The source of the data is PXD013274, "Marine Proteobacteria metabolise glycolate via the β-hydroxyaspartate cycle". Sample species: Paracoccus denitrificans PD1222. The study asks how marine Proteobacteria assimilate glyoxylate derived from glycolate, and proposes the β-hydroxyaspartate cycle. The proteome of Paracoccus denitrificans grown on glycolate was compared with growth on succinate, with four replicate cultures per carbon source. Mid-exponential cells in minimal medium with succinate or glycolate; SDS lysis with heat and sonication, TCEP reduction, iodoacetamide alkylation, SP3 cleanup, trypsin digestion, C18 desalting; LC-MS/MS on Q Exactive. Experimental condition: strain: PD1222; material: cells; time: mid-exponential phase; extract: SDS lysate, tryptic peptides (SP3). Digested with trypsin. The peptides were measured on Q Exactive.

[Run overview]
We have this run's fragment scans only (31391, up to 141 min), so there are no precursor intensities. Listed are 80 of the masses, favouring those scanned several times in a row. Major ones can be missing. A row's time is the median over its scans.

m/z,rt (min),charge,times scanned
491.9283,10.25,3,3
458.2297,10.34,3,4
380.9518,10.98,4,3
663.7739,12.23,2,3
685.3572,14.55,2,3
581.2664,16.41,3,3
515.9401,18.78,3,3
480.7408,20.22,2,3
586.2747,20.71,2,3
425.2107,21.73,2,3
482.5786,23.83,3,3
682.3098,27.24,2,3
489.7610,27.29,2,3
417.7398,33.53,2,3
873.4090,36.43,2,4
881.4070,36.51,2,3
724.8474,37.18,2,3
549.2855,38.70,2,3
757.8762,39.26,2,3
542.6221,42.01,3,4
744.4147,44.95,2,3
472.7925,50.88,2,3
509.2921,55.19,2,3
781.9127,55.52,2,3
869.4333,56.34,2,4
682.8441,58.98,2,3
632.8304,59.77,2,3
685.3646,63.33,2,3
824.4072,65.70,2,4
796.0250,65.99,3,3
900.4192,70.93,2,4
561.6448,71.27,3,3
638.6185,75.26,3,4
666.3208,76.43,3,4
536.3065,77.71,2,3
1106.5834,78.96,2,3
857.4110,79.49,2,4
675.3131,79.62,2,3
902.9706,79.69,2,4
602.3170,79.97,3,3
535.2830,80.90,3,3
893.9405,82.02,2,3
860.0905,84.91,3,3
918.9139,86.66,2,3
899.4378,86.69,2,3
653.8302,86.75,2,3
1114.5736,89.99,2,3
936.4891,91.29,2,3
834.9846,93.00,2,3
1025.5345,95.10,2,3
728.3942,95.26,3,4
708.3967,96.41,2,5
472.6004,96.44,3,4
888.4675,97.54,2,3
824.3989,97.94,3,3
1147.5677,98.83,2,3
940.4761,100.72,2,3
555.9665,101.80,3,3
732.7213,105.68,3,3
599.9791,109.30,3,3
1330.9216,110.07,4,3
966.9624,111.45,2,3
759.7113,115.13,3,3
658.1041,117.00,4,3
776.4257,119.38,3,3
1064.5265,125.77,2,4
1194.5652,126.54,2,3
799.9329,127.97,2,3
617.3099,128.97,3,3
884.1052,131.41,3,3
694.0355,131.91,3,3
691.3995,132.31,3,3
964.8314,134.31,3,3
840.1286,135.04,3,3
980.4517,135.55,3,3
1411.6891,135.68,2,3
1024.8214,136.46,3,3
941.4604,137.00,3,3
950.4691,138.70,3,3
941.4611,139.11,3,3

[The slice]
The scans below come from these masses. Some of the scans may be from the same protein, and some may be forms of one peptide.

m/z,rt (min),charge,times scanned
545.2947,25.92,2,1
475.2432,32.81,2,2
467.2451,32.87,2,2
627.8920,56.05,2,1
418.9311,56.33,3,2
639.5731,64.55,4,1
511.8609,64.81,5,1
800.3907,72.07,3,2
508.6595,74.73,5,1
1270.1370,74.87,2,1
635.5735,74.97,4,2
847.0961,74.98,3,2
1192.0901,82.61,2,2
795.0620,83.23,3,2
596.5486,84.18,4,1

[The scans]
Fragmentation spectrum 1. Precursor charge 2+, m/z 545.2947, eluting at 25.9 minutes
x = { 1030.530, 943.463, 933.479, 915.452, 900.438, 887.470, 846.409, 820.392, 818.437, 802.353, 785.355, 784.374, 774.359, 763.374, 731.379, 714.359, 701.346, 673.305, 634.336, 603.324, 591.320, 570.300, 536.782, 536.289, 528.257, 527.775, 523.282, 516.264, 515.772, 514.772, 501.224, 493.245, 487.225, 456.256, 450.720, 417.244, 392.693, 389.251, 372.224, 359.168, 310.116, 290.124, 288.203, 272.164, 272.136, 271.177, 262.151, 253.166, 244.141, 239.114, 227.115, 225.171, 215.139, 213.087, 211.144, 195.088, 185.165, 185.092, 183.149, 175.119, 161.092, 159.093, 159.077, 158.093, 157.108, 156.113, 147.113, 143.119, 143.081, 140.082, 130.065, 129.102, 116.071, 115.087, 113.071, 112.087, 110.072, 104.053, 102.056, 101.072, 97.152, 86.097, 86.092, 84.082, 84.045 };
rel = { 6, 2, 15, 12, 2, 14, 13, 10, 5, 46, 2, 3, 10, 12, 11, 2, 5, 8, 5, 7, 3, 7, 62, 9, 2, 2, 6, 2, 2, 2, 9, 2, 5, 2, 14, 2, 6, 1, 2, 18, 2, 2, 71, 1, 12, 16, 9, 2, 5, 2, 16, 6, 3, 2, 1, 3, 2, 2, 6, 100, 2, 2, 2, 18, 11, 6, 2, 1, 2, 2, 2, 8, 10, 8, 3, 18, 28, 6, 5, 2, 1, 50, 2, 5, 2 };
Suggested sequence: RIGENMTLR - very strong, 99%
What each peak is: [(84.045, "imm(E-H2O)"), (86.097, "imm(L/I)"), (102.056, "imm(E)"), (104.053, "imm(M)"), (112.087, "imm(R-NH3)"), (157.108, "y(1)-H2O+"), (158.093, "y(1)-NH3+"), (175.119, "y(1)+"), (215.139, "int TL"), (253.166, "b(2)-NH3+"), (271.177, "y(2)-NH3+"), (288.203, "y(2)+"), (372.224, "y(3)-NH3+"), (389.251, "y(3)+"), (392.693, "b(7)-H2O++"), (456.256, "b(4)+"), (536.289, "prec-H2O++"), (536.782, "prec-NH3++"), (570.300, "b(5)+"), (634.336, "y(5)+"), (701.346, "b(6)+"), (763.374, "y(6)+"), (784.374, "b(7)-H2O+"), (785.355, "b(7)-NH3+"), (820.392, "y(7)+"), (933.479, "y(8)+")]

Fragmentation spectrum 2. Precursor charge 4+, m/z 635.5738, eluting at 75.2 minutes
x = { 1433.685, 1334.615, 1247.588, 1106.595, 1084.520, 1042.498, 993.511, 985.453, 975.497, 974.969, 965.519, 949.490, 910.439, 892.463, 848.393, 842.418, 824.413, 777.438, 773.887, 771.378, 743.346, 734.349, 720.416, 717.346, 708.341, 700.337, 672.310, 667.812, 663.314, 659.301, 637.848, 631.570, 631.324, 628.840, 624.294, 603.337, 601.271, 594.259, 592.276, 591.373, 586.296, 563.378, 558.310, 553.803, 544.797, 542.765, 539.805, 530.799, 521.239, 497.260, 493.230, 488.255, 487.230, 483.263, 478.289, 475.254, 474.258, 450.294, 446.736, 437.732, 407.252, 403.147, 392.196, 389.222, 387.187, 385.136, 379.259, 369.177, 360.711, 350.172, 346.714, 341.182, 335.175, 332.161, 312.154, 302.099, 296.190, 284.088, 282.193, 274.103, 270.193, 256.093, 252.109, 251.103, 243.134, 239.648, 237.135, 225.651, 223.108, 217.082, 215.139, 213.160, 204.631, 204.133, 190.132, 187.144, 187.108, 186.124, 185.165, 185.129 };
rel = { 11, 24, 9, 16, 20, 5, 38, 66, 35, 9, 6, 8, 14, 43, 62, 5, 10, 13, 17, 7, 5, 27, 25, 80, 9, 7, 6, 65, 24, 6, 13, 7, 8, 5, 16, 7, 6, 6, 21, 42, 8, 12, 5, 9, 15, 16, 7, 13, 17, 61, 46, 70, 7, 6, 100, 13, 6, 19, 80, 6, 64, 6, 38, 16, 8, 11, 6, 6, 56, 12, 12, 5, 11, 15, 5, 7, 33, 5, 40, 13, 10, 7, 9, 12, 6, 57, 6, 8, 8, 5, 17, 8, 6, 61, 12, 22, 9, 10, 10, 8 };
Suggested sequence: RLHALEGDTIVSYVHNAAAEGMGK - very strong, 99%
What each peak is: [(185.129, "int AL"), (185.165, "int IV-CO"), (186.124, "y(2)-H2O+"), (187.108, "y(2)-NH3+"), (187.144, "int TI-CO"), (204.133, "y(2)+"), (213.160, "int IV"), (215.139, "int TI"), (217.082, "int DT"), (223.108, "int SY-CO"), (237.135, "int VH"), (239.648, "b(4)++"), (243.134, "int LE"), (251.103, "int SY"), (252.109, "int HN"), (256.093, "int GDT-H2O"), (270.193, "b(2)+"), (274.103, "int GDT"), (284.088, "int EGD-H2O"), (296.190, "b(5)++"), (302.099, "int EGD"), (332.161, "y(7)++"), (335.175, "y(3)+"), (350.172, "int VSY"), (360.711, "b(6)++"), (379.259, "a(3)+"), (387.187, "int GDTI"), (389.222, "b(7)++"), (392.196, "y(4)+"), (403.147, "int EGDT"), (407.252, "b(3)+"), (437.732, "b(8)-H2O++"), (446.736, "b(8)++"), (450.294, "a(4)+"), (478.289, "b(4)+"), (487.230, "int SYVH"), (488.255, "b(9)-H2O++"), (493.230, "y(10)++"), (497.260, "b(9)++"), (521.239, "y(5)+"), (542.765, "y(11)++"), (544.797, "b(10)-H2O++"), (553.803, "b(10)++"), (563.378, "a(5)+"), (591.373, "b(5)+"), (592.276, "y(6)+"), (603.337, "b(11)++"), (624.294, "y(12)++"), (637.848, "b(12)-H2O++"), (659.301, "y(13)-NH3++"), (663.314, "y(7)+"), (667.812, "y(13)++"), (708.341, "y(14)-H2O++"), (717.346, "y(14)++"), (720.416, "b(6)+"), (734.349, "y(8)+"), (773.887, "y(15)++"), (777.438, "b(7)+"), (824.413, "y(16)++"), (848.393, "y(9)+"), (892.463, "b(8)+"), (910.439, "y(18)++"), (965.519, "a(9)+"), (975.497, "b(9)-H2O+"), (985.453, "y(10)+"), (993.511, "b(9)+"), (1084.520, "y(11)+"), (1106.595, "b(10)+"), (1247.588, "y(12)+"), (1334.615, "y(13)+"), (1433.685, "y(14)+")]

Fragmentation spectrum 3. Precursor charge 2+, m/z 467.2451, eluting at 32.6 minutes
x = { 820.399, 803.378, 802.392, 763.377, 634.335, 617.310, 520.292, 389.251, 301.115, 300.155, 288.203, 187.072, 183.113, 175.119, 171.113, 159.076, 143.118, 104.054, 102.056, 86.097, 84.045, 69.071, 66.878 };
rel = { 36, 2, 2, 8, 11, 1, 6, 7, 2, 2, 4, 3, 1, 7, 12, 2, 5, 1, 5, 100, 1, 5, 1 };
Against scan 1, the neutral mass is about 156.10 Da lighter. The peaks in common include scan 1's y(1)+, y(2)+, y(3)+, y(5)+, y(6)+ and y(7)+. Shifted by that mass: that scan's b(4)+ to 300.155 (b(3)+ here).
Suggested sequence: IGENMTLR - very strong, 99%
What each peak is: [(84.045, "imm(E-H2O)"), (86.097, "imm(L/I)"), (102.056, "imm(E)"), (104.054, "imm(M)"), (143.118, "a(2)+"), (159.076, "int GE-CO"), (171.113, "b(2)+"), (175.119, "y(1)+"), (187.072, "int GE"), (288.203, "y(2)+"), (300.155, "b(3)+"), (301.115, "int GEN"), (389.251, "y(3)+"), (520.292, "y(4)+"), (617.310, "y(5)-NH3+"), (634.335, "y(5)+"), (763.377, "y(6)+"), (802.392, "y(7)-H2O+"), (803.378, "y(7)-NH3+"), (820.399, "y(7)+")]

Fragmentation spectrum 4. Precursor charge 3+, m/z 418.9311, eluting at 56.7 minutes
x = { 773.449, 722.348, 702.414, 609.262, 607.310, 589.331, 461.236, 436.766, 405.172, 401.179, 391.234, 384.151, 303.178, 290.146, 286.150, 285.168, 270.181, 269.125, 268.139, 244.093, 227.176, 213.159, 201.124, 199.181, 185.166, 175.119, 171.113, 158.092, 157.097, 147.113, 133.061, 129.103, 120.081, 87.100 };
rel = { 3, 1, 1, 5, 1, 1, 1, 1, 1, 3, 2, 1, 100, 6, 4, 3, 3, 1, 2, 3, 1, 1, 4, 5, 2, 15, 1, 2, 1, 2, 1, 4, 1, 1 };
Suggested sequence: IGVLVALKGDAAK - strong, 90%
What each peak is: [(129.103, "y(1)-H2O+"), (147.113, "y(1)+"), (171.113, "b(2)+"), (201.124, "y(2)-NH3+"), (270.181, "b(3)+"), (436.766, "y(9)++"), (461.236, "y(5)+"), (589.331, "y(6)+"), (702.414, "y(7)+"), (773.449, "y(8)+")]

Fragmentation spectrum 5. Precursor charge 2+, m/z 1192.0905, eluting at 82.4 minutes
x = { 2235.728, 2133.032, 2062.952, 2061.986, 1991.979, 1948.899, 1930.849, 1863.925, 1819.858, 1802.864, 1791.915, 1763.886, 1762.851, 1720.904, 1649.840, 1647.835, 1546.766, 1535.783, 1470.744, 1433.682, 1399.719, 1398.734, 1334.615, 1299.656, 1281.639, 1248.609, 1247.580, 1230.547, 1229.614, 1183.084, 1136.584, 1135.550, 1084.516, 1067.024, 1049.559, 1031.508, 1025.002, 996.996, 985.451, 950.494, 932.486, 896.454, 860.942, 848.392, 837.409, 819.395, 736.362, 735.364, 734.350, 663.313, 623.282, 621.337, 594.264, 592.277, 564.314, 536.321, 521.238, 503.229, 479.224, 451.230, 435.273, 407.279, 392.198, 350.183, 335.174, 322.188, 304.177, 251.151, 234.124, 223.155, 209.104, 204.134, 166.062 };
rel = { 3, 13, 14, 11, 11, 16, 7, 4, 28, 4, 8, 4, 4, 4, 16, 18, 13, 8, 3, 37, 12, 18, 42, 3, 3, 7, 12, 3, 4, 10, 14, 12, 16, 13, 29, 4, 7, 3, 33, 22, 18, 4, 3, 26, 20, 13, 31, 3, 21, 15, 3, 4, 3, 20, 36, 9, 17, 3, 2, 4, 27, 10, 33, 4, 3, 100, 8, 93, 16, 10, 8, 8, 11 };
Against scan 2, the neutral mass is about 156.10 Da lighter. The peaks in common include that scan's y(7)+, y(8)+, y(9)+, y(10)+, y(11)+, y(12)+, y(13)+ and y(14)+. Shifted by that mass: scan 2's b(3)+ to 251.151 (b(2)+ here), b(4)+ to 322.188 (b(3)+ here), b(5)+ to 435.273 (b(4)+ here), b(6)+ to 564.314 (b(5)+ here), b(7)+ to 621.337 (b(6)+ here).
Suggested sequence: LHALEGDTIVSYVHNAAAEGMGK - very strong, 99%
What each peak is: [(204.134, "y(2)+"), (209.104, "int HA"), (223.155, "a(2)+"), (251.151, "b(2)+"), (304.177, "b(3)-H2O+"), (322.188, "b(3)+"), (335.174, "y(3)+"), (392.198, "y(4)+"), (407.279, "a(4)+"), (435.273, "b(4)+"), (451.230, "int HALE"), (503.229, "y(5)-H2O+"), (521.238, "y(5)+"), (536.321, "a(5)+"), (564.314, "b(5)+"), (592.277, "y(6)+"), (621.337, "b(6)+"), (663.313, "y(7)+"), (734.350, "y(8)+"), (736.362, "b(7)+"), (819.395, "b(8)-H2O+"), (837.409, "b(8)+"), (848.392, "y(9)+"), (860.942, "b(16)++"), (896.454, "b(17)++"), (932.486, "b(9)-H2O+"), (950.494, "b(9)+"), (985.451, "y(10)+"), (1025.002, "b(20)++"), (1031.508, "y(20)++"), (1049.559, "b(10)+"), (1067.024, "y(21)++"), (1084.516, "y(11)+"), (1135.550, "y(22)++"), (1136.584, "b(11)+"), (1183.084, "prec-H2O++"), (1230.547, "y(12)-NH3+"), (1247.580, "y(12)+"), (1281.639, "b(12)-H2O+"), (1299.656, "b(12)+"), (1334.615, "y(13)+"), (1398.734, "b(13)+"), (1433.682, "y(14)+"), (1535.783, "b(14)+"), (1546.766, "y(15)+"), (1647.835, "y(16)+"), (1649.840, "b(15)+"), (1762.851, "y(17)+"), (1791.915, "b(17)+"), (1819.858, "y(18)+"), (1948.899, "y(19)+"), (1991.979, "b(19)+"), (2061.986, "y(20)+"), (2133.032, "y(21)+")]

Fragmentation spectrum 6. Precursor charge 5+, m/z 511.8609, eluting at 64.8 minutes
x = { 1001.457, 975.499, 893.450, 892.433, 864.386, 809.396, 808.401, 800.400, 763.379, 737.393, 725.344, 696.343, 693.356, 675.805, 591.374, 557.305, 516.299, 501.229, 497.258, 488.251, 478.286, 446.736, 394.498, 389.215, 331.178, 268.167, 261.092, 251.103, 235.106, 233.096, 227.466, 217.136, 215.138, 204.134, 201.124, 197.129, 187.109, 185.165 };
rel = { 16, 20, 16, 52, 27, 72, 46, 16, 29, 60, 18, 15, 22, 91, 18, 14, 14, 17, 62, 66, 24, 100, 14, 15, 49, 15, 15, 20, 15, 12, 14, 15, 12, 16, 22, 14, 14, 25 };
Relative to scan 2, this peptide measures about 16.00 Da heavier. Recurring here: scan 2's b(4)+, b(5)+, b(7)++, b(8)++, b(9)++ and y(2)+. Moved by the same mass, divided by the ion's charge: that scan's y(9)+ to 864.386, y(10)+ to 1001.457, y(10)++ to 501.229, y(13)++ to 675.805, y(14)++ to 725.344.
Suggested sequence: RLHALEGDTIVSYVHNAAAEGM(ox)GK - strong, 90%
What each peak is: [(187.109, "y(2)-NH3+"), (197.129, "int TI-H2O"), (204.134, "y(2)+"), (215.138, "int TI"), (251.103, "int SY"), (389.215, "b(7)++"), (446.736, "b(8)++"), (478.286, "b(4)+"), (488.251, "b(9)-H2O++"), (497.258, "b(9)++"), (501.229, "y(10)++"), (591.374, "b(5)+"), (675.805, "y(13)++"), (725.344, "y(14)++"), (800.400, "y(23)+++"), (864.386, "y(9)+"), (975.499, "b(9)-H2O+"), (1001.457, "y(10)+")]

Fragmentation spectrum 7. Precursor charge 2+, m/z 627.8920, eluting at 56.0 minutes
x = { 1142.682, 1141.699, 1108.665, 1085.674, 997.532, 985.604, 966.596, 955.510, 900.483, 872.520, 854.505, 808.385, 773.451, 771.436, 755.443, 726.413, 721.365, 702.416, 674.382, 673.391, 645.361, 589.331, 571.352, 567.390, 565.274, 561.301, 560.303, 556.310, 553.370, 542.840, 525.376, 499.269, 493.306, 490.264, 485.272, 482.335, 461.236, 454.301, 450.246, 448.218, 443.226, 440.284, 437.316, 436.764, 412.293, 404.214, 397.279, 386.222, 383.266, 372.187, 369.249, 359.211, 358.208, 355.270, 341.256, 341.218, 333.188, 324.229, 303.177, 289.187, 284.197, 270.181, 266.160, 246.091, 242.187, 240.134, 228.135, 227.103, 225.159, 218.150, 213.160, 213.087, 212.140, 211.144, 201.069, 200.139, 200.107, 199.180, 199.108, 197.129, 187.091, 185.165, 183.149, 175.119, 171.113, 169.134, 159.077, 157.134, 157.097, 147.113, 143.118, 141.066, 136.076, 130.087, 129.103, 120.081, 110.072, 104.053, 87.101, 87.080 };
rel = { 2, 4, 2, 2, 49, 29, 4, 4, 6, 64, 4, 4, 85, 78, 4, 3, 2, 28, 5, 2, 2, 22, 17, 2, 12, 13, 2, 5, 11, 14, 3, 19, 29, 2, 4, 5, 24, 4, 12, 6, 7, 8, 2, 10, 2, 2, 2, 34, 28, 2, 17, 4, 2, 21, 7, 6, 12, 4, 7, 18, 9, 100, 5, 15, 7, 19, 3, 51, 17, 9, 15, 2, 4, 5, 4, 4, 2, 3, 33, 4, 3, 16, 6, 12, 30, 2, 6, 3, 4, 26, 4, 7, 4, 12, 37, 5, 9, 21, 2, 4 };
The same neutral mass as scan 4, in a different charge state. Shared peaks include scan 4's b(2)+, b(3)+, y(1)+, y(5)+, y(6)+, y(7)+, y(8)+ and y(9)++.
Suggested sequence: IGVLVALKGDAAK - very strong, 99%
What each peak is: [(129.103, "y(1)-H2O+"), (130.087, "y(1)-NH3+"), (143.118, "a(2)+"), (147.113, "y(1)+"), (157.097, "int GV"), (171.113, "b(2)+"), (185.165, "int VL-CO"), (200.139, "y(2)-H2O+"), (213.160, "int VL"), (218.150, "y(2)+"), (242.187, "a(3)+"), (270.181, "b(3)+"), (284.197, "int LVA"), (289.187, "y(3)+"), (355.270, "a(4)+"), (369.249, "int GVLV"), (372.187, "int KGDA"), (383.266, "b(4)+"), (397.279, "int LVAL"), (404.214, "y(4)+"), (412.293, "int VALK"), (436.764, "y(9)++"), (443.226, "y(5)-H2O+"), (461.236, "y(5)+"), (482.335, "b(5)+"), (493.306, "y(10)++"), (525.376, "a(6)+"), (542.840, "y(11)++"), (553.370, "b(6)+"), (571.352, "y(12)++"), (589.331, "y(6)+"), (702.416, "y(7)+"), (755.443, "y(8)-H2O+"), (773.451, "y(8)+"), (854.505, "y(9)-H2O+"), (872.520, "y(9)+"), (966.596, "b(10)+"), (985.604, "y(10)+"), (1108.665, "b(12)+"), (1141.699, "y(12)+")]

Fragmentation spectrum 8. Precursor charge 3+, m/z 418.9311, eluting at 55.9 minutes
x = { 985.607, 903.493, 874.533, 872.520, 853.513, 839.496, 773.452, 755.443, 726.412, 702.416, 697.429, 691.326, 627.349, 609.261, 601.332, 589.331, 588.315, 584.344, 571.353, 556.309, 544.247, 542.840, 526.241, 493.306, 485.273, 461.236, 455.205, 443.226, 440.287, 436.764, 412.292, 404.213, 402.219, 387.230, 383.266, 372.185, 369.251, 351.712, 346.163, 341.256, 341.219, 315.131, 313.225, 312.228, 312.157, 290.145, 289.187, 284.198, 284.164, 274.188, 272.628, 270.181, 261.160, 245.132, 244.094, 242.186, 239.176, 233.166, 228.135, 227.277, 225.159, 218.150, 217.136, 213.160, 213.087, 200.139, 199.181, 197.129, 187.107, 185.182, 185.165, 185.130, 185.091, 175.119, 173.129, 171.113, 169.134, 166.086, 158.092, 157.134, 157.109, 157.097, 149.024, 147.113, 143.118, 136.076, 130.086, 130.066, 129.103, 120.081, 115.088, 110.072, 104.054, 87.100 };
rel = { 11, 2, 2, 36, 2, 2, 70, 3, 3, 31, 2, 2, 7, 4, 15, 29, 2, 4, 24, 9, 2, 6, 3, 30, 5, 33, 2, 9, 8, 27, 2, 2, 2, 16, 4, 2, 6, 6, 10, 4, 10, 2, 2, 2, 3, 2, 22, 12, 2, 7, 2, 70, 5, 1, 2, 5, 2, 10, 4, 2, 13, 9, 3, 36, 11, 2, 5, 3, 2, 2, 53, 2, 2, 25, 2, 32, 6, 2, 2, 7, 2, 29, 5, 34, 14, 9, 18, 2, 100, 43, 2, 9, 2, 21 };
Same precursor as scan 4. Shared peaks include that scan's b(2)+, b(3)+, y(1)+, y(5)+, y(6)+, y(7)+, y(8)+ and y(9)++.
Suggested sequence: IGVLVALKGDAAK - very strong, 99%
What each peak is: [(129.103, "y(1)-H2O+"), (130.086, "y(1)-NH3+"), (143.118, "a(2)+"), (147.113, "y(1)+"), (157.097, "int GV"), (157.134, "int AL-CO"), (171.113, "b(2)+"), (185.130, "int AL"), (185.165, "int VL-CO"), (200.139, "y(2)-H2O+"), (213.160, "int VL"), (218.150, "y(2)+"), (242.186, "a(3)+"), (244.094, "int GDA"), (270.181, "b(3)+"), (284.198, "int LVA"), (289.187, "y(3)+"), (312.228, "int VLV"), (313.225, "int ALK"), (315.131, "int GDAA"), (351.712, "y(7)++"), (369.251, "int GVLV"), (383.266, "b(4)+"), (387.230, "y(8)++"), (404.213, "y(4)+"), (412.292, "int VALK"), (436.764, "y(9)++"), (443.226, "y(5)-H2O+"), (461.236, "y(5)+"), (493.306, "y(10)++"), (542.840, "y(11)++"), (571.353, "y(12)++"), (589.331, "y(6)+"), (702.416, "y(7)+"), (755.443, "y(8)-H2O+"), (773.452, "y(8)+"), (872.520, "y(9)+"), (985.607, "y(10)+")]

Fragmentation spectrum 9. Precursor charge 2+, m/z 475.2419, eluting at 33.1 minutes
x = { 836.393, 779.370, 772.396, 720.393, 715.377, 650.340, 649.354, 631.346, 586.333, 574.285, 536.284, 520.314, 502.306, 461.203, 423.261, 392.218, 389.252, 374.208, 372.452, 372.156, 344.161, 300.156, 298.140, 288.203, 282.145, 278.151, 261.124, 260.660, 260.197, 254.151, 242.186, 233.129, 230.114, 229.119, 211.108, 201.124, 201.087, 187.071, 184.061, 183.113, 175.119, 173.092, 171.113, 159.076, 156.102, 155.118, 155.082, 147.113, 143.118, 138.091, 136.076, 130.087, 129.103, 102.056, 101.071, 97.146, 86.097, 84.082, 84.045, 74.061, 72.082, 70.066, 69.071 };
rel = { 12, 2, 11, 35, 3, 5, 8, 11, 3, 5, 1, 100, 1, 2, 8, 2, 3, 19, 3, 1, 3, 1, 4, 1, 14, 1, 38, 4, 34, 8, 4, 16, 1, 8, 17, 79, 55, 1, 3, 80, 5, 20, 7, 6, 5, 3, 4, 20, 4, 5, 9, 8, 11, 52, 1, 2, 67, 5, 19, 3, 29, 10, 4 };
Compared with scan 3, this peptide measures about 15.99 Da heavier. The peaks in common include scan 3's b(2)+, b(3)+, y(1)+, y(2)+ and y(3)+. Shifted by that mass: scan 3's y(4)+ to 536.284, y(6)+ to 779.370, y(7)+ to 836.393.
Suggested sequence: IGENM(ox)TLR - strong, 90%
What each peak is: [(74.061, "imm(T)"), (84.045, "imm(E-H2O)"), (86.097, "imm(L/I)"), (102.056, "imm(E)"), (143.118, "a(2)+"), (171.113, "b(2)+"), (175.119, "y(1)+"), (282.145, "b(3)-H2O+"), (288.203, "y(2)+"), (300.156, "b(3)+"), (389.252, "y(3)+"), (536.284, "y(4)+"), (586.333, "y(5)-CH4SO+"), (715.377, "y(6)-CH4SO+"), (772.396, "y(7)-CH4SO+"), (779.370, "y(6)+"), (836.393, "y(7)+")]
Probable second peptide in the scan: EVAEPYLK/2 at m/z 474.76, with y(1)+ 147.113, b(2)+ 229.119, y(2)+ 260.197, y(3)+ 423.261, y(4)+ 520.314, y(5)+ 649.354, y(6)+ 720.393

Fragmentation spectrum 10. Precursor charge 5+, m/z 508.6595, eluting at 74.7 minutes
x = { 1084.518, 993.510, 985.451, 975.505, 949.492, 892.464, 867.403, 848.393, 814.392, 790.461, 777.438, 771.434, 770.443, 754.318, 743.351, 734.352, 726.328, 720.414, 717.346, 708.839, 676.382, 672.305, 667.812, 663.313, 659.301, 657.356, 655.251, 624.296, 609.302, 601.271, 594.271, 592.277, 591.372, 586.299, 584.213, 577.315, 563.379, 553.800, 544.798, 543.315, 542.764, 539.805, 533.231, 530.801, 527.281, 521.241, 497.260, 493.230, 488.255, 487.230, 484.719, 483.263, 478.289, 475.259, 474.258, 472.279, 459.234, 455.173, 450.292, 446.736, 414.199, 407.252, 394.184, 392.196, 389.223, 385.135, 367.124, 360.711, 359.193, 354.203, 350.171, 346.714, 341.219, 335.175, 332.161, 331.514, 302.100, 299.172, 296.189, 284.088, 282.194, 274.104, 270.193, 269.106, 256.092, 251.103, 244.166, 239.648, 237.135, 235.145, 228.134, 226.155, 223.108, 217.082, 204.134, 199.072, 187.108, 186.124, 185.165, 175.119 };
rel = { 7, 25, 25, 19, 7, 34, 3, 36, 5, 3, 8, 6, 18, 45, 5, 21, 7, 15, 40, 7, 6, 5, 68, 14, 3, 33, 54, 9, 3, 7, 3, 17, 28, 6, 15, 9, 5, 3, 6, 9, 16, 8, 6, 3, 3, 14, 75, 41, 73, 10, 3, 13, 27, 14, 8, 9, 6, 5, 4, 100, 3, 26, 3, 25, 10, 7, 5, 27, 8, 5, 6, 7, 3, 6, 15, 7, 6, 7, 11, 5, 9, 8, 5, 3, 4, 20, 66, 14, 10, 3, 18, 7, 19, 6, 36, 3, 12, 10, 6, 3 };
Same neutral mass as scan 2, in a different charge state and at about the same time. Recurring here: scan 2's y(9)+, y(10)+, y(10)++, y(11)+, y(11)++, y(12)++, y(13)++ and y(14)++.
Suggested sequence: RLHALEGDTIVSYVHNAAAEGMGK - very strong, 99%
What each peak is: [(186.124, "y(2)-H2O+"), (187.108, "y(2)-NH3+"), (199.072, "int DT-H2O"), (204.134, "y(2)+"), (217.082, "int DT"), (223.108, "int SY-CO"), (237.135, "int VH"), (239.648, "b(4)++"), (251.103, "int SY"), (256.092, "int GDT-H2O"), (270.193, "b(2)+"), (274.104, "int GDT"), (284.088, "int EGD-H2O"), (296.189, "b(5)++"), (302.100, "int EGD"), (332.161, "y(7)++"), (335.175, "y(3)+"), (350.171, "int VSY"), (360.711, "b(6)++"), (389.223, "b(7)++"), (392.196, "y(4)+"), (394.184, "int HNAA"), (407.252, "b(3)+"), (446.736, "b(8)++"), (450.292, "a(4)+"), (478.289, "b(4)+"), (484.719, "y(10)-NH3++"), (487.230, "int SYVH"), (488.255, "b(9)-H2O++"), (493.230, "y(10)++"), (497.260, "b(9)++"), (521.241, "y(5)+"), (542.764, "y(11)++"), (544.798, "b(10)-H2O++"), (553.800, "b(10)++"), (563.379, "a(5)+"), (591.372, "b(5)+"), (592.277, "y(6)+"), (624.296, "y(12)++"), (659.301, "y(13)-NH3++"), (663.313, "y(7)+"), (667.812, "y(13)++"), (708.839, "y(14)-NH3++"), (717.346, "y(14)++"), (720.414, "b(6)+"), (734.352, "y(8)+"), (777.438, "b(7)+"), (848.393, "y(9)+"), (892.464, "b(8)+"), (975.505, "b(9)-H2O+"), (985.451, "y(10)+"), (993.510, "b(9)+"), (1084.518, "y(11)+")]

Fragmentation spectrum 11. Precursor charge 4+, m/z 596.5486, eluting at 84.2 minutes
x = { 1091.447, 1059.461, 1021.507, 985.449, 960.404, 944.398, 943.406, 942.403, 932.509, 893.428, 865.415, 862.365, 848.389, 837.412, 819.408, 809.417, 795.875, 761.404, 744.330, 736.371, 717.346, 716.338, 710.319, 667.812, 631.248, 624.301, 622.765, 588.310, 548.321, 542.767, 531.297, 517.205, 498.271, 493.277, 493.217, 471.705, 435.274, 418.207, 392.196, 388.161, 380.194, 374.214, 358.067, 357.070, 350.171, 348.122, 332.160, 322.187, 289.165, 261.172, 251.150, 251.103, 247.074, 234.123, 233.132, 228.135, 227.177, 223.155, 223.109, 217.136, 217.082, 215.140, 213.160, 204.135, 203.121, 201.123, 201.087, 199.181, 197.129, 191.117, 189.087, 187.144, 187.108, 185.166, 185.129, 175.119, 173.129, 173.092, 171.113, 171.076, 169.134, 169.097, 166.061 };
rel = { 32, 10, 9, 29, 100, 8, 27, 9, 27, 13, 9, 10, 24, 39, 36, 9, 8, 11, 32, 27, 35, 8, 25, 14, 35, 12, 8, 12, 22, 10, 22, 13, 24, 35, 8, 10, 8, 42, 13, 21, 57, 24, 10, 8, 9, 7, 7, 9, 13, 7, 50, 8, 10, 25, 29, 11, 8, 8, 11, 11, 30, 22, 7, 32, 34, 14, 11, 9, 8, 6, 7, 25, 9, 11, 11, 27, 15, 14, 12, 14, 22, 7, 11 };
The same neutral mass as scan 5, at another charge, but 2 min later. The peaks in common include scan 5's b(2)+, b(3)+, b(4)+, b(8)+, y(2)+, y(4)+, y(9)+ and y(10)+.
Suggested sequence: LHALEGDTIVSYVHNAAAEGMGK - very strong, 99%
What each peak is: [(187.108, "y(2)-NH3+"), (204.135, "y(2)+"), (223.155, "a(2)+"), (251.150, "b(2)+"), (322.187, "b(3)+"), (332.160, "y(7)++"), (350.171, "int VSY"), (392.196, "y(4)+"), (435.274, "b(4)+"), (542.767, "y(11)++"), (624.301, "y(12)++"), (667.812, "y(13)++"), (716.338, "y(8)-H2O+"), (717.346, "y(14)++"), (809.417, "a(8)+"), (819.408, "b(8)-H2O+"), (837.412, "b(8)+"), (848.389, "y(9)+"), (985.449, "y(10)+")]

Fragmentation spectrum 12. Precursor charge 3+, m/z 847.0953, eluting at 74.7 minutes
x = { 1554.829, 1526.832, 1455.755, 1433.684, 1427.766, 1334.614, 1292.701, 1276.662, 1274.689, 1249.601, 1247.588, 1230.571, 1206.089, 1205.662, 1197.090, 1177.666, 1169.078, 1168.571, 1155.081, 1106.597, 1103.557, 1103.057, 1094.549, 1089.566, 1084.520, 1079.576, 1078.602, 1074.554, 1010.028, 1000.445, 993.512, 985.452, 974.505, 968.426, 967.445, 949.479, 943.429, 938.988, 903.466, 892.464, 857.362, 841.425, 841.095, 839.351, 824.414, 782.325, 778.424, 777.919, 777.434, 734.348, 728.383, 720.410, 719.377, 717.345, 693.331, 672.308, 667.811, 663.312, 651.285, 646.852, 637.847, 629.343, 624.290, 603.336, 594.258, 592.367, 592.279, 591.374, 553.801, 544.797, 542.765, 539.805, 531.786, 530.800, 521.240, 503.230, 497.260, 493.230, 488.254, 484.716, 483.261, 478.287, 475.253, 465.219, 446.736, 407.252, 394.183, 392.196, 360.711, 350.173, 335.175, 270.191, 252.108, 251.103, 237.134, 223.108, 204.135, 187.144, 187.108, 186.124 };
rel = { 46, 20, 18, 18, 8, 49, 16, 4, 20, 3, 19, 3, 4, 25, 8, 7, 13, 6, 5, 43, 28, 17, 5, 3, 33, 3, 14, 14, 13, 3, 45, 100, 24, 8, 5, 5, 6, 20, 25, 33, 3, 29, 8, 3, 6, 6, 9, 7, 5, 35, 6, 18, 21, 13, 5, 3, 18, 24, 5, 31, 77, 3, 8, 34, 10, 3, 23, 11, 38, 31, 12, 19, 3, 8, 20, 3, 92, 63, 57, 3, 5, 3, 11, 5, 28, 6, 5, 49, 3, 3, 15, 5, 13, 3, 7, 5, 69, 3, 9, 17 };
Same neutral mass as scan 2, at another charge. Shared peaks include that scan's y(11)++, y(12)+, y(12)++, y(13)+, y(13)++, y(14)+, y(14)++ and y(16)++.
Suggested sequence: RLHALEGDTIVSYVHNAAAEGMGK - very strong, 99%
What each peak is: [(186.124, "y(2)-H2O+"), (187.108, "y(2)-NH3+"), (204.135, "y(2)+"), (223.108, "int SY-CO"), (237.134, "int VH"), (251.103, "int SY"), (252.108, "int HN"), (270.191, "b(2)+"), (335.175, "y(3)+"), (350.173, "int VSY"), (360.711, "b(6)++"), (392.196, "y(4)+"), (394.183, "int HNAA"), (407.252, "b(3)+"), (446.736, "b(8)++"), (478.287, "b(4)+"), (484.716, "y(10)-NH3++"), (488.254, "b(9)-H2O++"), (493.230, "y(10)++"), (497.260, "b(9)++"), (503.230, "y(5)-H2O+"), (521.240, "y(5)+"), (542.765, "y(11)++"), (544.797, "b(10)-H2O++"), (553.801, "b(10)++"), (591.374, "b(5)+"), (592.279, "y(6)+"), (603.336, "b(11)++"), (624.290, "y(12)++"), (637.847, "b(12)-H2O++"), (646.852, "b(12)++"), (663.312, "y(7)+"), (667.811, "y(13)++"), (717.345, "y(14)++"), (719.377, "b(13)-H2O++"), (720.410, "b(6)+"), (728.383, "b(13)++"), (734.348, "y(8)+"), (777.434, "b(7)+"), (777.919, "b(14)++"), (778.424, "b(14)++ iso1"), (824.414, "y(16)++"), (841.095, "prec-H2O+++"), (841.425, "prec-NH3+++"), (892.464, "b(8)+"), (903.466, "b(16)++"), (938.988, "b(17)++"), (967.445, "y(10)-H2O+"), (968.426, "y(10)-NH3+"), (974.505, "b(18)++"), (985.452, "y(10)+"), (993.512, "b(9)+"), (1010.028, "b(19)++"), (1074.554, "b(20)++"), (1078.602, "a(10)+"), (1084.520, "y(11)+"), (1089.566, "b(10)-NH3+"), (1094.549, "b(21)-NH3++"), (1103.057, "b(21)++"), (1103.557, "b(21)++ iso1"), (1106.597, "b(10)+"), (1168.571, "b(22)++"), (1169.078, "b(22)++ iso1"), (1177.666, "a(11)+"), (1197.090, "b(23)++"), (1205.662, "b(11)+"), (1247.588, "y(12)+"), (1274.689, "b(12)-H2O+"), (1292.701, "b(12)+"), (1334.614, "y(13)+"), (1427.766, "a(13)+"), (1433.684, "y(14)+"), (1455.755, "b(13)+"), (1526.832, "a(14)+"), (1554.829, "b(14)+")]

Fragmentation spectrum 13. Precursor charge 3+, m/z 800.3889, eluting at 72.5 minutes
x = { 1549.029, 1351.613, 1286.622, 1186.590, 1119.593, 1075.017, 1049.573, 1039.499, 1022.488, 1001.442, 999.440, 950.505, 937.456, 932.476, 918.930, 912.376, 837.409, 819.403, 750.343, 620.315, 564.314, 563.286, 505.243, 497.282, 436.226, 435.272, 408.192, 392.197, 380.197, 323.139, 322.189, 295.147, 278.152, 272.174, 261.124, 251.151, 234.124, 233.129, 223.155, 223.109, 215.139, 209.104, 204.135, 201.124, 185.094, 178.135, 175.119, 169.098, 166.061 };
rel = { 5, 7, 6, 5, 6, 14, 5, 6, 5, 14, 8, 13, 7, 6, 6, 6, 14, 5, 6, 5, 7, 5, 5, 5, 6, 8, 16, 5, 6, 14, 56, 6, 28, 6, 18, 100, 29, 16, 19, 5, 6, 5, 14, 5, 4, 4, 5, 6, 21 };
Compared with scan 5, the neutral mass is about 15.98 Da heavier. Recurring here: that scan's b(2)+, b(3)+, b(4)+, b(5)+, b(8)+, b(9)+, b(10)+ and y(2)+. Shifted by that mass, divided by the ion's charge: scan 5's y(8)+ to 750.343, y(10)+ to 1001.442, y(20)++ to 1039.499, y(21)++ to 1075.017.
Suggested sequence: LHALEGDTIVSYVHNAAAEGM(ox)GK - strong, 90%
What each peak is: [(204.135, "y(2)+"), (209.104, "int HA"), (215.139, "int TI"), (223.155, "a(2)+"), (251.151, "b(2)+"), (322.189, "b(3)+"), (408.192, "y(4)+"), (435.272, "b(4)+"), (564.314, "b(5)+"), (750.343, "y(8)+"), (819.403, "b(8)-H2O+"), (837.409, "b(8)+"), (937.456, "y(10)-CH4SO+"), (950.505, "b(9)+"), (1001.442, "y(10)+"), (1039.499, "y(20)++"), (1049.573, "b(10)+"), (1075.017, "y(21)++"), (1286.622, "y(13)-CH4SO+")]

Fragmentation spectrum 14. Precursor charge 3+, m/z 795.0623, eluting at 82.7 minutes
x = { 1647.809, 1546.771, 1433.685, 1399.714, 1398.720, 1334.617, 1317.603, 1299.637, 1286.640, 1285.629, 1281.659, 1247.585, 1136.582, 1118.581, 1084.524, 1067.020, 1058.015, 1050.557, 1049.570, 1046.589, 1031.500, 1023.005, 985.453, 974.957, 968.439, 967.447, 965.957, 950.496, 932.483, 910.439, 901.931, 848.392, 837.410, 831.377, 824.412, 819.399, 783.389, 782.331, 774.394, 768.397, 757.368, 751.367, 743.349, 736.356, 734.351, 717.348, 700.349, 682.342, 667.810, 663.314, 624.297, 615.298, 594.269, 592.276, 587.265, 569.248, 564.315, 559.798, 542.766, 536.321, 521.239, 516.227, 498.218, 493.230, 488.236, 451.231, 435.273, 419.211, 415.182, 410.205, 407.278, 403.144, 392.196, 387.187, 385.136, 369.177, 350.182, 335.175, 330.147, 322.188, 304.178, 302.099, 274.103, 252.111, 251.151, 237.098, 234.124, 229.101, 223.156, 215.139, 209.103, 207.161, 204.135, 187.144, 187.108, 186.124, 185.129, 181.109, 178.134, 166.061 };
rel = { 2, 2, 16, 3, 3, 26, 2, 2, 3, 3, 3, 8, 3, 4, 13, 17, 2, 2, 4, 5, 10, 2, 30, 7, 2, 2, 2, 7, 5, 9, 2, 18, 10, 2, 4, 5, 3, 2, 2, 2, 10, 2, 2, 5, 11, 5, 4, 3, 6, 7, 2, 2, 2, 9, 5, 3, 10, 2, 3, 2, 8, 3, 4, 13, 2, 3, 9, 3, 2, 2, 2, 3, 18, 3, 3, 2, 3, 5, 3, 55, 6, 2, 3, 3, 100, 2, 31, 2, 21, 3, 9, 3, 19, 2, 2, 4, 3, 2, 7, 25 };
Same neutral mass as scan 11, in a different charge state. Shared peaks include scan 11's y(2)+, y(4)+, y(9)+, y(10)+, y(11)++, y(12)++, y(13)++ and y(14)++.
Suggested sequence: LHALEGDTIVSYVHNAAAEGMGK - very strong, 99%
What each peak is: [(181.109, "int HA-CO"), (185.129, "int AL"), (186.124, "y(2)-H2O+"), (187.108, "y(2)-NH3+"), (187.144, "int TI-CO"), (204.135, "y(2)+"), (209.103, "int HA"), (215.139, "int TI"), (223.156, "a(2)+"), (251.151, "b(2)+"), (252.111, "int HN"), (274.103, "int GDT"), (302.099, "int EGD"), (304.178, "b(3)-H2O+"), (322.188, "b(3)+"), (335.175, "y(3)+"), (387.187, "int GDTI"), (392.196, "y(4)+"), (403.144, "int EGDT"), (407.278, "a(4)+"), (410.205, "b(8)-H2O++"), (415.182, "int LEGD"), (419.211, "b(8)++"), (435.273, "b(4)+"), (451.231, "int HALE"), (493.230, "y(10)++"), (521.239, "y(5)+"), (536.321, "a(5)+"), (542.766, "y(11)++"), (559.798, "b(11)-H2O++"), (564.315, "b(5)+"), (592.276, "y(6)+"), (624.297, "y(12)++"), (663.314, "y(7)+"), (667.810, "y(13)++"), (717.348, "y(14)++"), (734.351, "y(8)+"), (736.356, "b(7)+"), (757.368, "y(22)+++"), (768.397, "b(14)++"), (819.399, "b(8)-H2O+"), (824.412, "y(16)++"), (837.410, "b(8)+"), (848.392, "y(9)+"), (901.931, "y(18)-NH3++"), (910.439, "y(18)++"), (932.483, "b(9)-H2O+"), (950.496, "b(9)+"), (965.957, "y(19)-H2O++"), (967.447, "y(10)-H2O+"), (974.957, "y(19)++"), (985.453, "y(10)+"), (1031.500, "y(20)++"), (1049.570, "b(10)+"), (1058.015, "y(21)-H2O++"), (1067.020, "y(21)++"), (1084.524, "y(11)+"), (1118.581, "b(11)-H2O+"), (1247.585, "y(12)+"), (1281.659, "b(12)-H2O+"), (1334.617, "y(13)+"), (1398.720, "b(13)+"), (1399.714, "b(13)+ iso1"), (1433.685, "y(14)+"), (1546.771, "y(15)+"), (1647.809, "y(16)+")]

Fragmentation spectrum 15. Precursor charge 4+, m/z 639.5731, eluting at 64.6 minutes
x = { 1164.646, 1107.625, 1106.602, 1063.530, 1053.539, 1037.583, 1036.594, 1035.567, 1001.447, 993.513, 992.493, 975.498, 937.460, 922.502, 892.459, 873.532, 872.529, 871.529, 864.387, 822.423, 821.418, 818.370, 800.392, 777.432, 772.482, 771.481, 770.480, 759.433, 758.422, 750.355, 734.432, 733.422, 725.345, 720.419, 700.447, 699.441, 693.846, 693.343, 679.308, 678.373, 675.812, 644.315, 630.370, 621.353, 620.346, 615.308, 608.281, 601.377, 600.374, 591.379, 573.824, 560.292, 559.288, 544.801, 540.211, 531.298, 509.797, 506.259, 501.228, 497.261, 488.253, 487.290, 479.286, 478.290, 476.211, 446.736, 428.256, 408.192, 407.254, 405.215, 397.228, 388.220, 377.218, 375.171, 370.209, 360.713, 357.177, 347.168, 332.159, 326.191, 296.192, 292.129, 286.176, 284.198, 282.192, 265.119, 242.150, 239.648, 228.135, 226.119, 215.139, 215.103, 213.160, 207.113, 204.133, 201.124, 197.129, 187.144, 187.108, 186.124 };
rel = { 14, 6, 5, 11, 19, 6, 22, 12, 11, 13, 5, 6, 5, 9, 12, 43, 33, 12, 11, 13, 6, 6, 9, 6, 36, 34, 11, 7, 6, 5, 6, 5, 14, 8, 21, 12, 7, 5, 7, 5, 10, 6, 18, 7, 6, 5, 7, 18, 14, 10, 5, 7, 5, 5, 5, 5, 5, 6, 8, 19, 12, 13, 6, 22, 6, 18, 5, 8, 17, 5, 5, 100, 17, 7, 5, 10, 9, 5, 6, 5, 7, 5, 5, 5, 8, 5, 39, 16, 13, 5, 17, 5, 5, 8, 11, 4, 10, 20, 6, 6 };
Same neutral mass as scan 6, at another charge and at about the same time. Shared peaks include scan 6's b(9)++, y(2)+, y(9)+, y(10)+, y(10)++, y(13)++, y(14)++ and y(23)+++.
Suggested sequence: RLHALEGDTIVSYVHNAAAEGM(ox)GK - very strong, 99%
What each peak is: [(186.124, "y(2)-H2O+"), (187.108, "y(2)-NH3+"), (204.133, "y(2)+"), (239.648, "b(4)++"), (296.192, "b(5)++"), (360.713, "b(6)++"), (407.254, "b(3)+"), (408.192, "y(4)+"), (446.736, "b(8)++"), (478.290, "b(4)+"), (488.253, "b(9)-H2O++"), (497.261, "b(9)++"), (501.228, "y(10)++"), (544.801, "b(10)-H2O++"), (591.379, "b(5)+"), (608.281, "y(6)+"), (615.308, "y(7)-CH4SO+"), (675.812, "y(13)++"), (679.308, "y(7)+"), (693.343, "y(20)+++"), (720.419, "b(6)+"), (725.345, "y(14)++"), (750.355, "y(8)+"), (759.433, "b(7)-H2O+"), (777.432, "b(7)+"), (800.392, "y(23)+++"), (864.387, "y(9)+"), (892.459, "b(8)+"), (975.498, "b(9)-H2O+"), (993.513, "b(9)+"), (1001.447, "y(10)+"), (1106.602, "b(10)+")]
Probable second peptide in the scan: LGAYTAVLVPGSK/2 at m/z 638.37, with b(3)+ 242.150, y(4)+ 388.220, b(4)+ 405.215, y(5)+ 487.290, b(5)+ 506.259, y(6)+ 600.374, y(7)+ 699.441, y(8)+ 770.480, y(9)+ 871.529

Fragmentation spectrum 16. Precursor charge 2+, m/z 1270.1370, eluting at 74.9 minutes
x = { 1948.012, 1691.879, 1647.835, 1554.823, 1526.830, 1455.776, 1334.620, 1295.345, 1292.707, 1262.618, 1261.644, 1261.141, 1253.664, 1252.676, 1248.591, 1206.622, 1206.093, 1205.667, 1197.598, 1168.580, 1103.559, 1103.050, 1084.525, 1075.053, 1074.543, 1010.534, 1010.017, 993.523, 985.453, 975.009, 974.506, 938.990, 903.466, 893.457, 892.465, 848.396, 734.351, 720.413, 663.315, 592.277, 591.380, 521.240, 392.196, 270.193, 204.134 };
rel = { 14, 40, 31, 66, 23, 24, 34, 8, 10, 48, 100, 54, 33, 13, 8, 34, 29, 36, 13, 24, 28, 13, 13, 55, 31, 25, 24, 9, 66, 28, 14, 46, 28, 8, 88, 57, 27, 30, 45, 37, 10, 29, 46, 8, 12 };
The same neutral mass as scan 10, in a different charge state and at about the same time. Recurring here: that scan's y(4)+, y(5)+, y(6)+, y(7)+, y(8)+, y(9)+, y(10)+ and y(11)+.
Suggested sequence: RLHALEGDTIVSYVHNAAAEGMGK - very strong, 99%
What each peak is: [(204.134, "y(2)+"), (270.193, "b(2)+"), (392.196, "y(4)+"), (521.240, "y(5)+"), (591.380, "b(5)+"), (592.277, "y(6)+"), (663.315, "y(7)+"), (720.413, "b(6)+"), (734.351, "y(8)+"), (848.396, "y(9)+"), (892.465, "b(8)+"), (903.466, "b(16)++"), (938.990, "b(17)++"), (974.506, "b(18)++"), (975.009, "b(18)++ iso1"), (985.453, "y(10)+"), (993.523, "b(9)+"), (1010.017, "b(19)++"), (1074.543, "b(20)++"), (1075.053, "b(20)++ iso1"), (1084.525, "y(11)+"), (1103.050, "b(21)++"), (1103.559, "b(21)++ iso1"), (1168.580, "b(22)++"), (1205.667, "b(11)+"), (1261.141, "prec-H2O++"), (1261.644, "prec-NH3++"), (1292.707, "b(12)+"), (1334.620, "y(13)+"), (1455.776, "b(13)+"), (1526.830, "a(14)+"), (1554.823, "b(14)+"), (1647.835, "y(16)+"), (1691.879, "b(15)+"), (1948.012, "b(18)+")]

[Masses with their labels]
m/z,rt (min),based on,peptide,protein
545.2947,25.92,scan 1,RIGENMTLR,tsf
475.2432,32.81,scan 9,IGENM(ox)TLR,tsf
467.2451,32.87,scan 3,IGENMTLR,tsf
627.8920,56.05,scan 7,IGVLVALKGDAAK,tsf
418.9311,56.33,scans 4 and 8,IGVLVALKGDAAK,tsf
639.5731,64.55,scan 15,RLHALEGDTIVSYVHNAAAEGM(ox)GK,tsf
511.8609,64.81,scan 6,RLHALEGDTIVSYVHNAAAEGM(ox)GK,tsf
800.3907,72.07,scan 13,LHALEGDTIVSYVHNAAAEGM(ox)GK,tsf
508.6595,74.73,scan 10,RLHALEGDTIVSYVHNAAAEGMGK,tsf
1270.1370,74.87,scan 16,RLHALEGDTIVSYVHNAAAEGMGK,tsf
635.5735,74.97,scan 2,RLHALEGDTIVSYVHNAAAEGMGK,tsf
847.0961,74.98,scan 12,RLHALEGDTIVSYVHNAAAEGMGK,tsf
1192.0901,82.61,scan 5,LHALEGDTIVSYVHNAAAEGMGK,tsf
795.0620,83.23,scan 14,LHALEGDTIVSYVHNAAAEGMGK,tsf
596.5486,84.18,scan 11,LHALEGDTIVSYVHNAAAEGMGK,tsf

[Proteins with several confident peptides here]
- Scans 1, 2, 3, 4, 5, 6, 7, 8, 9, 10, 11, 12, 13, 14, 15 and 16: 5 peptides of Elongation factor Ts (tsf, A1B8E8). These scans cover residues 129-174 of its 296 residues.